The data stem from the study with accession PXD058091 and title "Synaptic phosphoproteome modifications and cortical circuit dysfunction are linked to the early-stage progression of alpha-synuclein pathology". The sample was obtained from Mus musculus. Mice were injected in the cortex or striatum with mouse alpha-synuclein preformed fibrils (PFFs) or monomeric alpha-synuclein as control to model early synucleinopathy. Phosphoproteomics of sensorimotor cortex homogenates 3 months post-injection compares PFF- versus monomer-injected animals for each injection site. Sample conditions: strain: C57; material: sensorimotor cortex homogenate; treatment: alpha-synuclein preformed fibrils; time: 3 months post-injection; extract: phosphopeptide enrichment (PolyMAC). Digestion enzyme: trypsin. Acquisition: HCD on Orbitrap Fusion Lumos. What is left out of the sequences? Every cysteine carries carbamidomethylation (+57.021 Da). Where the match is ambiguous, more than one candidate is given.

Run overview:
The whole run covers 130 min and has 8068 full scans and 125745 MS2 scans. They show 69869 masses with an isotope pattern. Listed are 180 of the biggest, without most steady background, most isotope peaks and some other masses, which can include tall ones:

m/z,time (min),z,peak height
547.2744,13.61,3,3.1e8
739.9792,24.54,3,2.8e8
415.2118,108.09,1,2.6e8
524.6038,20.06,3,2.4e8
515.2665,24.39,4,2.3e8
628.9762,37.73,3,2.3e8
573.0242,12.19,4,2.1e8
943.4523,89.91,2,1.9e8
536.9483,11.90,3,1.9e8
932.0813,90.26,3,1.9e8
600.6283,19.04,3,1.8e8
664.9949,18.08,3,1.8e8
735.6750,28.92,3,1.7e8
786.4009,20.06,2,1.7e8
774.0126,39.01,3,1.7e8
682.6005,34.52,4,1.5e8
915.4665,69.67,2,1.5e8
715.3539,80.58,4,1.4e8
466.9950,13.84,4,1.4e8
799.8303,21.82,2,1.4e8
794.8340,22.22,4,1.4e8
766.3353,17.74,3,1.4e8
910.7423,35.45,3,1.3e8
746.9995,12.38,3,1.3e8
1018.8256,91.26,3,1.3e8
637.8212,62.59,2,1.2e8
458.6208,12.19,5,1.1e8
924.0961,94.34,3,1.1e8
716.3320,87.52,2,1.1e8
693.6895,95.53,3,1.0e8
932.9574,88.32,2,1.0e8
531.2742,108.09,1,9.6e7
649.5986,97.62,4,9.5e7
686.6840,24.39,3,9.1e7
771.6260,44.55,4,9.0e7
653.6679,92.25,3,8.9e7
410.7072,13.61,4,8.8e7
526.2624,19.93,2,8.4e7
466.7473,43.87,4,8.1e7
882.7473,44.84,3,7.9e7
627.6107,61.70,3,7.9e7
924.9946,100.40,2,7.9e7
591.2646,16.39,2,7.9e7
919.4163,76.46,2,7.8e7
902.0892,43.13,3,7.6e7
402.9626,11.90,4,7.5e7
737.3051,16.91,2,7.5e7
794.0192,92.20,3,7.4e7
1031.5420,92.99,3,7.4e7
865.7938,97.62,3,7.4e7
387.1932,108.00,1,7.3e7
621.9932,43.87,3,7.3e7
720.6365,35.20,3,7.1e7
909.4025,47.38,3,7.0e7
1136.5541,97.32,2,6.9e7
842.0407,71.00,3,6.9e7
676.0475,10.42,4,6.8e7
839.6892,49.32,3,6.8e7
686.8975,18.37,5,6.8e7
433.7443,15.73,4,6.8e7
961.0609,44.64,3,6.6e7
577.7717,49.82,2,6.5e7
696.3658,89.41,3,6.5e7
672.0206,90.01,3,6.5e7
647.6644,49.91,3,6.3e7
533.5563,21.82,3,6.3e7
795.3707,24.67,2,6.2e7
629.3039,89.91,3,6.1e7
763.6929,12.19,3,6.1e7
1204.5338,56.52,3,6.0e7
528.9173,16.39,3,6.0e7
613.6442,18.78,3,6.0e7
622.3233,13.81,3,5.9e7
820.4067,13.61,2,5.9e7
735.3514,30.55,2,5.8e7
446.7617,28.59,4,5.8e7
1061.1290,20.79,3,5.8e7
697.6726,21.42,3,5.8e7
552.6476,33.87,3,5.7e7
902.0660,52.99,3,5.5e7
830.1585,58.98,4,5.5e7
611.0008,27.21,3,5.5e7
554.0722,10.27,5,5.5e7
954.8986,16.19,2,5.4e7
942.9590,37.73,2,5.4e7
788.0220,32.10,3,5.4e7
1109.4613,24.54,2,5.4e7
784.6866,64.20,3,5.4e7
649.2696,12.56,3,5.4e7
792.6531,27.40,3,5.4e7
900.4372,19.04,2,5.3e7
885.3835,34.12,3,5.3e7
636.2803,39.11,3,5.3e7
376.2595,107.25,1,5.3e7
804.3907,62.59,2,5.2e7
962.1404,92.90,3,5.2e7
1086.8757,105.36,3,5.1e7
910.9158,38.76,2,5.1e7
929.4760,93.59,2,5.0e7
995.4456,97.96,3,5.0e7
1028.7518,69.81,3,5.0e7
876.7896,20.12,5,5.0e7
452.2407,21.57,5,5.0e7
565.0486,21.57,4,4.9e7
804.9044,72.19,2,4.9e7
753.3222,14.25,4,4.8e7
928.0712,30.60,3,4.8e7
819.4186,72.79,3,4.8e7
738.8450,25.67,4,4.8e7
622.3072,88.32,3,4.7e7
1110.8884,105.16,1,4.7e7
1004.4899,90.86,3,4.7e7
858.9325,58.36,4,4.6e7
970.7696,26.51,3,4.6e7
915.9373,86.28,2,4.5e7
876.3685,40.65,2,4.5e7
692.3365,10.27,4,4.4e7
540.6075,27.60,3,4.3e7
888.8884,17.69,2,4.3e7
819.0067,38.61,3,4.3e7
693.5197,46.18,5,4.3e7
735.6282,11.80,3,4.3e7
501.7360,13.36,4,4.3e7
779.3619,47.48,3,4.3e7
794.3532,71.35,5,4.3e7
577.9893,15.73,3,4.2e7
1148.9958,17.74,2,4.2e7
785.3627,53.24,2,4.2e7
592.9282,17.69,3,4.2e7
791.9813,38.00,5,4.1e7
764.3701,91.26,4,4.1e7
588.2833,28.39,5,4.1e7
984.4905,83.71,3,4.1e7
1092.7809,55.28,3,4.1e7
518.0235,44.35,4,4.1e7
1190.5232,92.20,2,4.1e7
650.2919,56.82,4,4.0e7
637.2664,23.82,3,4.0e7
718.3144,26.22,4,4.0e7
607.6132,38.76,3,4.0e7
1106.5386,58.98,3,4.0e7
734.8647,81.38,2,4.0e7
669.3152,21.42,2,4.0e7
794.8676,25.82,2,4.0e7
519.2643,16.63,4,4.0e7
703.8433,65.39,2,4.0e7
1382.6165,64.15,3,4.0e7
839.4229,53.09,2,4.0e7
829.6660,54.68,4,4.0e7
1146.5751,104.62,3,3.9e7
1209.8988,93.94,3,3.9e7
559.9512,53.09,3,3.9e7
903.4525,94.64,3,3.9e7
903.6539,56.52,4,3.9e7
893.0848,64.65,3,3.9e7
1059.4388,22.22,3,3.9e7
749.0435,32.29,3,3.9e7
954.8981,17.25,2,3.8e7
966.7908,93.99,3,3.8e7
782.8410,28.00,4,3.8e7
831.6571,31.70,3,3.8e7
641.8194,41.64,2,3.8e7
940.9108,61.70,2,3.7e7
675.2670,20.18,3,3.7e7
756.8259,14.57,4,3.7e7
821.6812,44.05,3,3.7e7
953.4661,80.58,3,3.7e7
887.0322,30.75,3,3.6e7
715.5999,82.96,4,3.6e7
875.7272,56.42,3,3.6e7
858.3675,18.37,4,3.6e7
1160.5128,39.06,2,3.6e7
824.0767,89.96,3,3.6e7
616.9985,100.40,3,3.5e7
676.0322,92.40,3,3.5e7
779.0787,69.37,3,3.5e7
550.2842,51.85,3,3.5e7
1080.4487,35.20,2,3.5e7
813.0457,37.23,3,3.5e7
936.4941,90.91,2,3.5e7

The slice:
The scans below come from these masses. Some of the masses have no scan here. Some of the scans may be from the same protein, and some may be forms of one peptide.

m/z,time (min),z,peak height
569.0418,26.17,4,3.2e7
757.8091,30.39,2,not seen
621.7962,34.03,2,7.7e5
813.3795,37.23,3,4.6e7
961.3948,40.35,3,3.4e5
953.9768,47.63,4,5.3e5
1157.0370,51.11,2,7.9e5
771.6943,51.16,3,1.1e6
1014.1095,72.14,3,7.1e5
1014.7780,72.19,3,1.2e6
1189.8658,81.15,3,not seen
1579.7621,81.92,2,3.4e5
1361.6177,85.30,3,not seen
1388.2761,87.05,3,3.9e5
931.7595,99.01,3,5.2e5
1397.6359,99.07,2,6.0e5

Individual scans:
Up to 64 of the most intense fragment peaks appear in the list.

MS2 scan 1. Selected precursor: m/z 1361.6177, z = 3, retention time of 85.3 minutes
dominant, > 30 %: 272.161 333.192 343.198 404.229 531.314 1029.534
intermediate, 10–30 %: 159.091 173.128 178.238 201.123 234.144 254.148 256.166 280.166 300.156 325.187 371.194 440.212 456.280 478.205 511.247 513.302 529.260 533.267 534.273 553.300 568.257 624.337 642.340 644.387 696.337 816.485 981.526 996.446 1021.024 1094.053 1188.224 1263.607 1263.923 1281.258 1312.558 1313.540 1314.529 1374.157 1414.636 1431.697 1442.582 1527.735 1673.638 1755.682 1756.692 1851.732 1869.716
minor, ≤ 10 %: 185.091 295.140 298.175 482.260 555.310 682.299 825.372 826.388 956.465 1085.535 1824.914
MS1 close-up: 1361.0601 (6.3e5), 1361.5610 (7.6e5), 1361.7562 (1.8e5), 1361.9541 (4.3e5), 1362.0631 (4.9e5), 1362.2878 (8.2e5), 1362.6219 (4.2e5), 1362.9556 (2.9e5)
Proposed peptide: AGS[Phospho]PLCNSNLQDSEEDVEPPSYHLFREDATLPSLSK (confidence 80%); AGSPLCNS[Phospho]NLQDSEEDVEPPSYHLFREDATLPSLSK (confidence 5%); something unlisted (confidence 15%)
From: Rho GTPase-activating protein 35 (Arhgap35, Q91YM2)
Fragments explained for the first candidate:
* 234.144 = y2
* 280.166 = LPS-H2O internal
* 295.140 = b4-H3PO4
* 298.175 = LPS internal
* 513.302 = y5-H2O
* 531.314 = y5
* 568.257 = b6-H3PO4
* 644.387 = y6
* 682.299 = b7-H3PO4
* 816.485 = y8
* 996.446 = b10-H3PO4
* 1021.024 = y18-NH3(2+)
* 1029.534 = y18(2+)
* 1085.535 = y19-NH3(2+)
* 1094.053 = y19(2+)

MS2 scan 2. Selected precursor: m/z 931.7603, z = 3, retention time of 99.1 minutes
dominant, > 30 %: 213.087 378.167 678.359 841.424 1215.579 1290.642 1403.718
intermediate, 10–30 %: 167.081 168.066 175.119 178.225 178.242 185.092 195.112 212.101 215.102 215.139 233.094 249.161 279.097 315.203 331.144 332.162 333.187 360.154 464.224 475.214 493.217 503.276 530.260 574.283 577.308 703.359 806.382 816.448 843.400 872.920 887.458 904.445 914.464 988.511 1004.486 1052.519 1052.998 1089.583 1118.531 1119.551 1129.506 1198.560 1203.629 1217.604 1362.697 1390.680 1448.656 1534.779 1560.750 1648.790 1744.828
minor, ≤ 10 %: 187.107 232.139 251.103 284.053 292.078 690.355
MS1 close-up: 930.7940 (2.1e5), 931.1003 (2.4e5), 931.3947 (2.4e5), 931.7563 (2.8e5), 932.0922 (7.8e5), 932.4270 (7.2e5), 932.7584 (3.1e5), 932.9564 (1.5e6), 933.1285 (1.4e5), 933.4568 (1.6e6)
Proposed peptide: VDYLTPDFPSLS[Phospho]YPNYYTLMTGR (confidence 80%); VDYLTPDFPS[Phospho]LSYPNYYTLMTGR (confidence 20%)
From: Glycerophosphocholine cholinephosphodiesterase ENPP6 (Enpp6, Q8BGN3)
Fragments explained for the first candidate:
* 175.119 = y1
* 187.107 = a2
* 215.102 = b2
* 232.139 = y2
* 332.162 = FPS internal
* 333.187 = y3
* 360.154 = b3-H2O
* 378.167 = b3
* 464.224 = y4
* 574.283 = b5-H2O
* 577.308 = y5
* 678.359 = y6
* 841.424 = y7
* 872.920 = y15-H3PO4(2+)
* 1004.486 = y8
* 1118.531 = y9
* 1198.560 = y10-NH3
* 1215.579 = y10
* 1560.750 = y13-H3PO4
* 1744.828 = y15-H3PO4

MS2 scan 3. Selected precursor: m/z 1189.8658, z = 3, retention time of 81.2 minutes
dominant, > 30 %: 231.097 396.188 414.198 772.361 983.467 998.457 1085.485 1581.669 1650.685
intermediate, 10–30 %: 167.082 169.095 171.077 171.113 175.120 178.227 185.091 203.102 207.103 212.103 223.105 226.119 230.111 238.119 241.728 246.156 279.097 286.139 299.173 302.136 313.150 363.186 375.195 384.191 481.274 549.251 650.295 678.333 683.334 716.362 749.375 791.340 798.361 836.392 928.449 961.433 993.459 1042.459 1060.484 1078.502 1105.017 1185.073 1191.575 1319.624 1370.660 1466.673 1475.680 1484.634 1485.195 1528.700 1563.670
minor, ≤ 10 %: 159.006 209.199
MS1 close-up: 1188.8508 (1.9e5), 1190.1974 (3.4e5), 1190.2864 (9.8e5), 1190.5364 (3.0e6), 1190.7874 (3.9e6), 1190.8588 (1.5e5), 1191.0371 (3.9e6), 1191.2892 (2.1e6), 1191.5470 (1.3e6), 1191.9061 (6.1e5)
Proposed peptide: S[Phospho]VSGASTGLSSSPLSSPRS[Phospho]PVFSFSPEPGAGDEAR (confidence 15%); S[Phospho]VSGASTGLSSSPLSS[Phospho]PRSPVFSFSPEPGAGDEAR (confidence 10%); SVSGASTGLSSS[Phospho]PLSSPRS[Phospho]PVFSFSPEPGAGDEAR (confidence 5%); SVS[Phospho]GASTGLSSSPLSSPRS[Phospho]PVFSFSPEPGAGDEAR (confidence 5%); something unlisted (confidence 65%)
From: Serine/threonine-protein kinase BRSK1 (Brsk1, Q5RJI5), if the peptide is right
Fragments explained for the first candidate:
* 169.095 = b2-H3PO4
* 175.120 = y1
* 226.119 = PGA internal
* 246.156 = y2
* 313.150 = b4-H3PO4
* 375.195 = y3
* 384.191 = b5-H3PO4
* 772.361 = y8
* 993.459 = y18(2+)
* 998.457 = y10
* 1042.459 = b21-H2O(2+)
* 1085.485 = y11
* 1185.073 = y23-H3PO4(2+)
* 1466.673 = y14

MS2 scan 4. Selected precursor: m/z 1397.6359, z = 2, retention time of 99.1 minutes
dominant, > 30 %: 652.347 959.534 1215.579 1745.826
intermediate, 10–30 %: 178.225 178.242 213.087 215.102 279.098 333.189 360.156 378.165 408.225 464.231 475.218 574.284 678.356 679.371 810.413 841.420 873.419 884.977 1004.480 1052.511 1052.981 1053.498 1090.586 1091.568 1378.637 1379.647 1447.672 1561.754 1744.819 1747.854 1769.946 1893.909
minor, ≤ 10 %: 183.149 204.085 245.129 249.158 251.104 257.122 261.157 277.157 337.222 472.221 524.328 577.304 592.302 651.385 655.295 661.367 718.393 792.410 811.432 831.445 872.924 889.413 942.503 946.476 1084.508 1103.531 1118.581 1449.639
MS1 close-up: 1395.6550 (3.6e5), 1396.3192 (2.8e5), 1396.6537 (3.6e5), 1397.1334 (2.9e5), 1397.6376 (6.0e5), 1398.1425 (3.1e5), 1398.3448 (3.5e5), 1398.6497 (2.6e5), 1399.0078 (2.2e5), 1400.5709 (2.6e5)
Proposed peptide: VDYLTPDFPSLS[Phospho]YPNYYTLMTGR selected as M+1 (confidence 90%); VDYLTPDFPS[Phospho]LSYPNYYTLMTGR selected as M+1 (confidence 5%)
From: Glycerophosphocholine cholinephosphodiesterase ENPP6 (Enpp6, Q8BGN3)
Fragments explained for the first candidate:
* 215.102 = b2
* 333.189 = y3
* 360.156 = b3-H2O
* 378.165 = b3
* 464.231 = y4
* 574.284 = b5-H2O
* 577.304 = y5
* 592.302 = b5
* 678.356 = y6
* 841.420 = y7
* 872.924 = y15-H3PO4(2+)
* 873.419 = y15-H3PO4(2+) M+1
* 1004.480 = y8
* 1052.511 = y18-H3PO4(2+)
* 1215.579 = y10
* 1378.637 = y11
* 1379.647 = y11 M+1
* 1447.672 = y12-H3PO4
* 1744.819 = y15-H3PO4
* 1745.826 = y15-H3PO4 M+1

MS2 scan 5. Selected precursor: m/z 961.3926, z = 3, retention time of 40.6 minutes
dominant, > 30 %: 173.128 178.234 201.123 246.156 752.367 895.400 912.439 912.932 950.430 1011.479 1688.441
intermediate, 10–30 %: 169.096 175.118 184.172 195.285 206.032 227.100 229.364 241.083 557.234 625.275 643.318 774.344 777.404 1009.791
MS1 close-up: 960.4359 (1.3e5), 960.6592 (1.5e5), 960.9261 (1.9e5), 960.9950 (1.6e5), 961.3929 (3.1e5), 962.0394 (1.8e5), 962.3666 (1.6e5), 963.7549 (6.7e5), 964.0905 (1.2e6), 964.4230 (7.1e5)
Proposed peptide: no peptide assigned

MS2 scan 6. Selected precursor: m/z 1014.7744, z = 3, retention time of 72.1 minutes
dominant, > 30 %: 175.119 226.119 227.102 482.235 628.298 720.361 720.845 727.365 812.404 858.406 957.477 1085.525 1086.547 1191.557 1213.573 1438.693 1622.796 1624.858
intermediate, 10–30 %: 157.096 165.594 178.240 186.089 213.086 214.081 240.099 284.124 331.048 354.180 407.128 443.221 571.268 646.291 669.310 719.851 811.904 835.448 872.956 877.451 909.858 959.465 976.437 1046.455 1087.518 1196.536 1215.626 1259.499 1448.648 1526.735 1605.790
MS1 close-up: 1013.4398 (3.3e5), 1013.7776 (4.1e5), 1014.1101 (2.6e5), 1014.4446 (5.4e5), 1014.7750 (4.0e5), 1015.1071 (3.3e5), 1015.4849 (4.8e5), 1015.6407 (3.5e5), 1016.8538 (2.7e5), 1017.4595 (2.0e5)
Proposed peptide: SGSSGPETFNVGS[Phospho]MPSPQQQVMVGQMHR selected as M+2 (confidence 30%); SGS[Phospho]SGPETFNVGSMPSPQQQVMVGQMHR selected as M+2 (confidence 15%); SGSSGPET[Phospho]FNVGSMPSPQQQVMVGQMHR selected as M+2 (confidence 15%); SGS[Phospho]SGPETFN[Deamidated]VGSMPSPQQQVMVGQMHR selected as M+1 (confidence 15%); something unlisted (confidence 25%)
From: Talin-2 (Tln2, Q71LX4), if the peptide is right
Fragments explained for the first candidate:
* 157.096 = VG internal
* 175.119 = y1
* 214.081 = b3-H2O
* 226.119 = PQ internal
* 227.102 = PE internal
* 284.124 = GPE internal
* 354.180 = PQQ internal
* 443.221 = y3
* 482.235 = PQQQ internal
* 571.268 = y4
* 628.298 = y5
* 719.851 = y12(2+)
* 727.365 = y6
* 811.904 = y14(2+)
* 812.404 = y14(2+) M+1
* 858.406 = y7
* 957.477 = y8
* 1046.455 = b11-NH3
* 1085.525 = y9
* 1213.573 = y10
* 1438.693 = y12
* 1448.648 = y26(2+)
* 1605.790 = y14-NH3
* 1622.796 = y14

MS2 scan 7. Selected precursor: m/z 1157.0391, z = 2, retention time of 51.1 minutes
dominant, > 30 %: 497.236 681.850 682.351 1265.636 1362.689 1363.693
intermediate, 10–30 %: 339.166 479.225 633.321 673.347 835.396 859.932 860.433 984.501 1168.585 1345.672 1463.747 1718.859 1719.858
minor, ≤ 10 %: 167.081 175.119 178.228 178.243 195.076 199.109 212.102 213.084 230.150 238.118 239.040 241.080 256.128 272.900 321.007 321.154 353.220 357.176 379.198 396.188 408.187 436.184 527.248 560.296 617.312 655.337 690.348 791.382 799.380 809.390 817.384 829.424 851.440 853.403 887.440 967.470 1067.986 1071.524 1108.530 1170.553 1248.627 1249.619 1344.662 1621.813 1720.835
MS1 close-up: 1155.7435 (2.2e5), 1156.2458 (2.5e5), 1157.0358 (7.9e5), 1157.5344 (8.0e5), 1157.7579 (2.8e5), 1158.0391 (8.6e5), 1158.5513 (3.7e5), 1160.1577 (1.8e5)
Proposed peptide: ASPTGT[Phospho]PGTTPPPSPGGGVGGAAWR (confidence 90%)
From: Serine/threonine-protein kinase BRSK1 (Brsk1, Q5RJI5)
Peaks accounted for:
* 175.119 = y1
* 199.109 = PT internal
* 212.102 = PGG internal
* 238.118 = b3-H2O
* 239.040 = GT[Phospho] internal
* 256.128 = b3
* 339.166 = b4-H2O
* 357.176 = b4
* 379.198 = PPPS internal
* 396.188 = b5-H2O
* 497.236 = b6-H3PO4
* 560.296 = y5
* 617.312 = y6
* 633.321 = y14(2+)
* 681.850 = y15(2+)
* 682.351 = y15(2+) M+1
* 853.403 = b10-H3PO4
* 859.932 = y19(2+)
* 860.433 = y19(2+) M+1
* 887.440 = y10
* 967.470 = y11-NH3
* 984.501 = y11
* 1071.524 = y12
* 1168.585 = y13
* 1265.636 = y14
* 1344.662 = y15-H2O
* 1345.672 = y15-NH3
* 1362.689 = y15
* 1363.693 = y15 M+1
* 1463.747 = y16
* 1621.813 = y18
* 1718.859 = y19
* 1719.858 = y19 M+1

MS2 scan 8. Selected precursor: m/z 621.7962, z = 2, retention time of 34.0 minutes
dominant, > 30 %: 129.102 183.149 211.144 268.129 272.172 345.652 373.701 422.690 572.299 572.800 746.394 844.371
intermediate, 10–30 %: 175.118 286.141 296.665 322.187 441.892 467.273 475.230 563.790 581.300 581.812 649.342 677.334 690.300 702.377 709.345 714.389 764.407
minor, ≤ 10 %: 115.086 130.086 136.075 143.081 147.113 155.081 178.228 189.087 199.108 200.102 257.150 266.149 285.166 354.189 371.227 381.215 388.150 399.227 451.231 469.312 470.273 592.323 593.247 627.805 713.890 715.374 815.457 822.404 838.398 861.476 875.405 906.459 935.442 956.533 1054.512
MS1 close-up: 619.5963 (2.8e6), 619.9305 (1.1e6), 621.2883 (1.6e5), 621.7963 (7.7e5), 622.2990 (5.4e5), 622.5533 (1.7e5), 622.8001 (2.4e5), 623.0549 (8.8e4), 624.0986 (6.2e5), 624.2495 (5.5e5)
Proposed peptide: STPLPGPPGS[Phospho]PR (confidence 99%)
From: Serine/threonine-protein kinase BRSK1 (Brsk1, Q5RJI5)
Peaks accounted for:
* 155.081 = PG internal
* 175.118 = y1
* 183.149 = PL-CO internal
* 189.087 = b2
* 199.108 = TP internal
* 211.144 = PL internal
* 268.129 = b3-H2O
* 272.172 = y2
* 286.141 = b3
* 296.665 = y6-H3PO4(2+)
* 345.652 = y6(2+)
* 371.227 = a4
* 373.701 = y8-H3PO4(2+)
* 381.215 = b4-H2O
* 399.227 = b4
* 422.690 = y8(2+)
* 572.800 = parent-H3PO4(2+)
* 592.323 = y6-H3PO4
* 593.247 = y5
* 649.342 = y7-H3PO4
* 690.300 = y6
* 746.394 = y8-H3PO4
* 844.371 = y8
* 956.533 = y10-H3PO4
* 1054.512 = y10

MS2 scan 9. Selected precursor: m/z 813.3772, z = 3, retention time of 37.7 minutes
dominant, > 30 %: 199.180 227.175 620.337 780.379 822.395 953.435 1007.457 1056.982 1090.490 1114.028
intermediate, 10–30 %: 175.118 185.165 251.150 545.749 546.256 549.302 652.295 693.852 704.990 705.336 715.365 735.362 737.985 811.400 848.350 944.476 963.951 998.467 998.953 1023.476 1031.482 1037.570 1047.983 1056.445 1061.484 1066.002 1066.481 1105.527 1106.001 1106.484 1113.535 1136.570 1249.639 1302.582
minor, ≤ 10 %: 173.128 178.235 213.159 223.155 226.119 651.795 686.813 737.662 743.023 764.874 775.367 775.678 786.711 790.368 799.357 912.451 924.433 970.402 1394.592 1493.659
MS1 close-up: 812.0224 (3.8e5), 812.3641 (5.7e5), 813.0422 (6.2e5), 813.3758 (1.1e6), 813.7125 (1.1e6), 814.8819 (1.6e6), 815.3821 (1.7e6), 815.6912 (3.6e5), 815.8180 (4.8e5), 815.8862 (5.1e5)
Proposed peptide: unknown

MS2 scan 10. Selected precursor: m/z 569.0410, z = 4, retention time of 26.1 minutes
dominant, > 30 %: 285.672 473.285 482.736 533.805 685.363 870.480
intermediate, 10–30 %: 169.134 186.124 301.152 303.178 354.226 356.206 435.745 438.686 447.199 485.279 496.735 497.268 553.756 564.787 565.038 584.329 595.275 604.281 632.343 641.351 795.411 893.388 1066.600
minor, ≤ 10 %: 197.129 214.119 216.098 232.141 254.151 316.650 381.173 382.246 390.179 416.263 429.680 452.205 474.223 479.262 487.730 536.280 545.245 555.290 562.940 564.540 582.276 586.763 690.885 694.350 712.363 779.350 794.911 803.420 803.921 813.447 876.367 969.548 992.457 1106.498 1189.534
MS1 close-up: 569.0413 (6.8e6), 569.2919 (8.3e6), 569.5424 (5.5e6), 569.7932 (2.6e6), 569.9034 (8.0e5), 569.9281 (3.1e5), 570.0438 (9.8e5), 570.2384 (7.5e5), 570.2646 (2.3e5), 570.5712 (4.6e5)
Proposed peptide: VM[Oxidation]ATFTEFYTTLLGFVNFR (confidence 35%); something unlisted (confidence 65%)
From: Pescadillo homolog (Pes1, Q9EQ61), if the peptide is right
Peaks accounted for:
* 254.151 = b3-CH4SO
* 533.805 = y9(2+)
* 564.540 = parent-H2O(4+)
* 564.787 = parent-NH3(4+)
* 565.038 = parent-NH3(4+) M+1
* 584.329 = y10(2+)
* 794.911 = y13-H2O(2+)
* 795.411 = y13-NH3(2+)
* 803.921 = y13(2+)
* 1066.600 = y9
* 1106.498 = b9
* 1189.534 = b10-H2O

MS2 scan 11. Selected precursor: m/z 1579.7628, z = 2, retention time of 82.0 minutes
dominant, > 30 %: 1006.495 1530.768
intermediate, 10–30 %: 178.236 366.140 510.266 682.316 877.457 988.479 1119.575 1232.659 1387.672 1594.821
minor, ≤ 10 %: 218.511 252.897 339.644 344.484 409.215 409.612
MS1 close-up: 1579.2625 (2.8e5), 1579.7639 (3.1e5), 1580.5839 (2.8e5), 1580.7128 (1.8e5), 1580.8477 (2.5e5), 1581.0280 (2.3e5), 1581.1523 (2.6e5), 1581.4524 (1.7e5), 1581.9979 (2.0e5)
Proposed peptide: SKAPGS[Phospho]PVSSLSADQASSSTLLPLNSGEFSR selected as M+1 (confidence 50%); SKAPGSPVS[Phospho]SLSADQASSSTLLPLNSGEFSR selected as M+1 (confidence 10%); SKAPGSPVSS[Phospho]LSADQASSSTLLPLNSGEFSR selected as M+1 (confidence 10%); SKAPGSPVSSLS[Phospho]ADQASSSTLLPLNSGEFSR selected as M+1 (confidence 10%); something unlisted (confidence 20%)
From: Tether containing UBX domain for GLUT4 (Aspscr1, Q8VBT9), if the peptide is right
Fragments explained for the first candidate:
* 409.215 = y3
* 510.266 = b6-H3PO4
* 682.316 = y6
* 988.479 = y9-H2O
* 1006.495 = y9
* 1119.575 = y10
* 1232.659 = y11
* 1387.672 = y27(2+)
* 1594.821 = y15

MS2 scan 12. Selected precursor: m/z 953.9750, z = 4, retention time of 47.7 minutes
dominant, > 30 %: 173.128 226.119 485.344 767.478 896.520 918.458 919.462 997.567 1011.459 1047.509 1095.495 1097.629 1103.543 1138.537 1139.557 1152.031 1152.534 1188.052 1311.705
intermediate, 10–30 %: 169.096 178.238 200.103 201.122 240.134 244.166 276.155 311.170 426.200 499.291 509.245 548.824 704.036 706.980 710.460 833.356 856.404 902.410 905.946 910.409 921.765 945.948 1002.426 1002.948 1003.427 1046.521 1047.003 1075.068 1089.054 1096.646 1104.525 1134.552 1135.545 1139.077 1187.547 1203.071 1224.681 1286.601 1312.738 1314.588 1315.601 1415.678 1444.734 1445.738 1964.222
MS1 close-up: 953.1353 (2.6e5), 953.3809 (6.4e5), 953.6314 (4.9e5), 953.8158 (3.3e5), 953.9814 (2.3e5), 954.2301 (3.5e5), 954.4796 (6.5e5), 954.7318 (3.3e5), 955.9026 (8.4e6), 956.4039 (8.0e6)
Proposed peptide: SLDGAAAAESTDRS[Phospho]PRPTSAPAIAQSQVTEGPGAPIKK (confidence 55%); SLDGAAAAES[Phospho]TDRSPRPTSAPAIAQSQVTEGPGAPIKK (confidence 15%); SLDGAAAAEST[Phospho]DRSPRPTSAPAIAQSQVTEGPGAPIKK (confidence 5%); S[Phospho]LDGAAAAESTDRSPRPTSAPAIAQSQVTEGPGAPIKK (confidence 5%); something unlisted (confidence 20%)
From: Protein 4.1 (Epb41, P48193), if the peptide is right
Fragments explained for the first candidate:
* 169.096 = AP internal
* 173.128 = a2
* 200.103 = AQ internal
* 201.122 = b2
* 226.119 = PGA internal
* 240.134 = APA internal
* 426.200 = b5-H2O
* 485.344 = y4
* 499.291 = y10(2+)
* 548.824 = y11(2+)
* 706.980 = b21(3+)
* 710.460 = y7
* 767.478 = y8
* 833.356 = b16(2+)
* 896.520 = y9
* 997.567 = y10
* 1002.426 = b20-H2O(2+)
* 1002.948 = b20-NH3(2+)
* 1011.459 = b20(2+)
* 1046.521 = b22-H3PO4(2+)
* 1095.495 = b22(2+)
* 1096.646 = y11
* 1152.031 = b23(2+)
* 1152.534 = b23(2+) M+1
* 1187.547 = b24(2+)
* 1188.052 = b24(2+) M+1
* 1224.681 = y12
* 1286.601 = b26-NH3(2+)
* 1311.705 = y13
* 1314.588 = b14-H3PO4
* 1315.601 = b14-H3PO4 M+1

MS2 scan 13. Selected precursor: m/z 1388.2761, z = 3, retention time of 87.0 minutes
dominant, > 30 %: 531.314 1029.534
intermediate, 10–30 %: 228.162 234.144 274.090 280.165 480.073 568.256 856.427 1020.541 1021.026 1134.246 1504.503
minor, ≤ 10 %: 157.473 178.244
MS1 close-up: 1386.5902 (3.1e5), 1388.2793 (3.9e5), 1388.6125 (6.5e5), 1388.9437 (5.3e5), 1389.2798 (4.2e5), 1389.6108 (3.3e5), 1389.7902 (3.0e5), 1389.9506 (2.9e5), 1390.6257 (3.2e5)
Proposed peptide: AGS[Phospho]PLCNS[Phospho]NLQDSEEDVEPPSYHLFREDATLPSLSK (confidence 25%); AGS[Phospho]PLCNSNLQDS[Phospho]EEDVEPPSYHLFREDATLPSLSK (confidence 25%); something unlisted (confidence 50%)
From: Rho GTPase-activating protein 35 (Arhgap35, Q91YM2), if the peptide is right
Fragments explained for the first candidate:
* 234.144 = y2
* 531.314 = y5
* 568.256 = b6-H3PO4
* 1020.541 = y18-H2O(2+)
* 1021.026 = y18-NH3(2+)
* 1029.534 = y18(2+)
* 1504.503 = b13

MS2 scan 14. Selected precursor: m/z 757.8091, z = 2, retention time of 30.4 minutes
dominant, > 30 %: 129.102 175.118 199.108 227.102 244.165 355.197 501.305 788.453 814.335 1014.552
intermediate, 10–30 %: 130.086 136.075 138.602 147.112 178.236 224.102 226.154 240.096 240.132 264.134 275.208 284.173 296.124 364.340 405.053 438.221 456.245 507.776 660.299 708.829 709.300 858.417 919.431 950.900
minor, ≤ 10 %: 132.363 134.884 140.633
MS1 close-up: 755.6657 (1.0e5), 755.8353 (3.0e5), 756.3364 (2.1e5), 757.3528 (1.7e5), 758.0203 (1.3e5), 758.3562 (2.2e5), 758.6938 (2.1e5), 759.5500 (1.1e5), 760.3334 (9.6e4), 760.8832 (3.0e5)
Proposed peptide: unassigned

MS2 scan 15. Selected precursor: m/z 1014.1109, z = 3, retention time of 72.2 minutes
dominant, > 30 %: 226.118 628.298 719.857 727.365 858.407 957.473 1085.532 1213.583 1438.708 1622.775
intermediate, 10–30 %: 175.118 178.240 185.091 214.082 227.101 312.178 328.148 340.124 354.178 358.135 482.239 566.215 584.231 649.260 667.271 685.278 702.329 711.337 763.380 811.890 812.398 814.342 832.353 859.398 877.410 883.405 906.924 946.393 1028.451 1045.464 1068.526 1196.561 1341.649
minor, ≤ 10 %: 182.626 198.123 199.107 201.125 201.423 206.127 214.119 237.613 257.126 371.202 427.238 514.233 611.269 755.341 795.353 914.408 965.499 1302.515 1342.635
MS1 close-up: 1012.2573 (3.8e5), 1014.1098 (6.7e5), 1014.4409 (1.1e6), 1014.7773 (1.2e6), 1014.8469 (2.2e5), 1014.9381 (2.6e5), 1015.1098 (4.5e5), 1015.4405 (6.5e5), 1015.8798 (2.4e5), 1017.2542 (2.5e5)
Proposed peptide: SGS[Phospho]SGPETFNVGSMPSPQQQVMVGQMHR (confidence 40%); SGSS[Phospho]GPETFNVGSMPSPQQQVMVGQMHR (confidence 30%); S[Phospho]GSSGPETFNVGSMPSPQQQVMVGQMHR (confidence 15%); SGSSGPET[Phospho]FNVGSMPSPQQQVMVGQMHR (confidence 10%)
From: Talin-2 (Tln2, Q71LX4)
Fragments explained for the first candidate:
* 175.118 = y1
* 185.091 = PS internal
* 198.123 = PQ-CO internal
* 199.107 = PE-CO internal
* 214.082 = b3-H3PO4
* 214.119 = NV internal
* 226.118 = PQ internal
* 227.101 = PE internal
* 257.126 = QQ internal
* 312.178 = y2
* 328.148 = PET internal
* 354.178 = PQQ internal
* 358.135 = b5-H3PO4
* 584.231 = b7-H3PO4
* 611.269 = y5-NH3
* 628.298 = y5
* 685.278 = b8-H3PO4
* 711.337 = y12-NH3(2+)
* 719.857 = y12(2+)
* 727.365 = y6
* 763.380 = y13(2+)
* 811.890 = y14(2+)
* 812.398 = y14(2+) M+1
* 832.353 = b9-H3PO4
* 858.407 = y7
* 877.410 = y15(2+)
* 946.393 = b10-H3PO4
* 957.473 = y8
* 1045.464 = b11-H3PO4
* 1068.526 = y9-NH3
* 1085.532 = y9
* 1196.561 = y10-NH3
* 1213.583 = y10
* 1341.649 = y11
* 1438.708 = y12
* 1622.775 = y14

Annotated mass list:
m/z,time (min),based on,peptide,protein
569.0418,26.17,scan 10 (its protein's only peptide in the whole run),VM[Oxidation]ATFTEFYTTLLGFVNFR (only a guess),"Pes1, if the peptide is right (rests on one peptide)"
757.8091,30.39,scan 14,no label,-
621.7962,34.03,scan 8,STPLPGPPGS[Phospho]PR,Brsk1
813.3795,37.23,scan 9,no label,-
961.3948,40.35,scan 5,no label,-
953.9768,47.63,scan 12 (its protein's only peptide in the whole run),SLDGAAAAESTDRS[Phospho]PRPTSAPAIAQSQVTEGPGAPIKK (uncertain),"Epb41, if the peptide is right (rests on one peptide)"
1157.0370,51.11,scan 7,ASPTGT[Phospho]PGTTPPPSPGGGVGGAAWR,Brsk1
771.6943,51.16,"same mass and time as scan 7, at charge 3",ASPTGT[Phospho]PGTTPPPSPGGGVGGAAWR,Brsk1
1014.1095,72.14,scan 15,SGS[Phospho]SGPETFNVGSMPSPQQQVMVGQMHR (site uncertain),Tln2
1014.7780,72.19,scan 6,SGSSGPETFNVGS[Phospho]MPSPQQQVMVGQMHR selected as M+2 (only a guess),"Tln2, if the peptide is right"
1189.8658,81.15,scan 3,S[Phospho]VSGASTGLSSSPLSSPRS[Phospho]PVFSFSPEPGAGDEAR (only a guess),"Brsk1, if the peptide is right"
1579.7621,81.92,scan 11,SKAPGS[Phospho]PVSSLSADQASSSTLLPLNSGEFSR selected as M+1 (uncertain),"Aspscr1, if the peptide is right"
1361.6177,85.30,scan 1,AGS[Phospho]PLCNSNLQDSEEDVEPPSYHLFREDATLPSLSK (site uncertain),Arhgap35
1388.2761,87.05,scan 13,AGS[Phospho]PLCNS[Phospho]NLQDSEEDVEPPSYHLFREDATLPSLSK (only a guess),"Arhgap35, if the peptide is right"
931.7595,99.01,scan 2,VDYLTPDFPSLS[Phospho]YPNYYTLMTGR (site uncertain),Enpp6
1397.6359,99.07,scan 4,VDYLTPDFPSLS[Phospho]YPNYYTLMTGR selected as M+1 (site uncertain),Enpp6

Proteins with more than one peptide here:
- Scans 7 and 8: 2 peptides of Serine/threonine-protein kinase BRSK1 (Brsk1, Q5RJI5). These scans cover residues 499-510 and 526-550 of its 778 residues. Scan 3 may belong here too.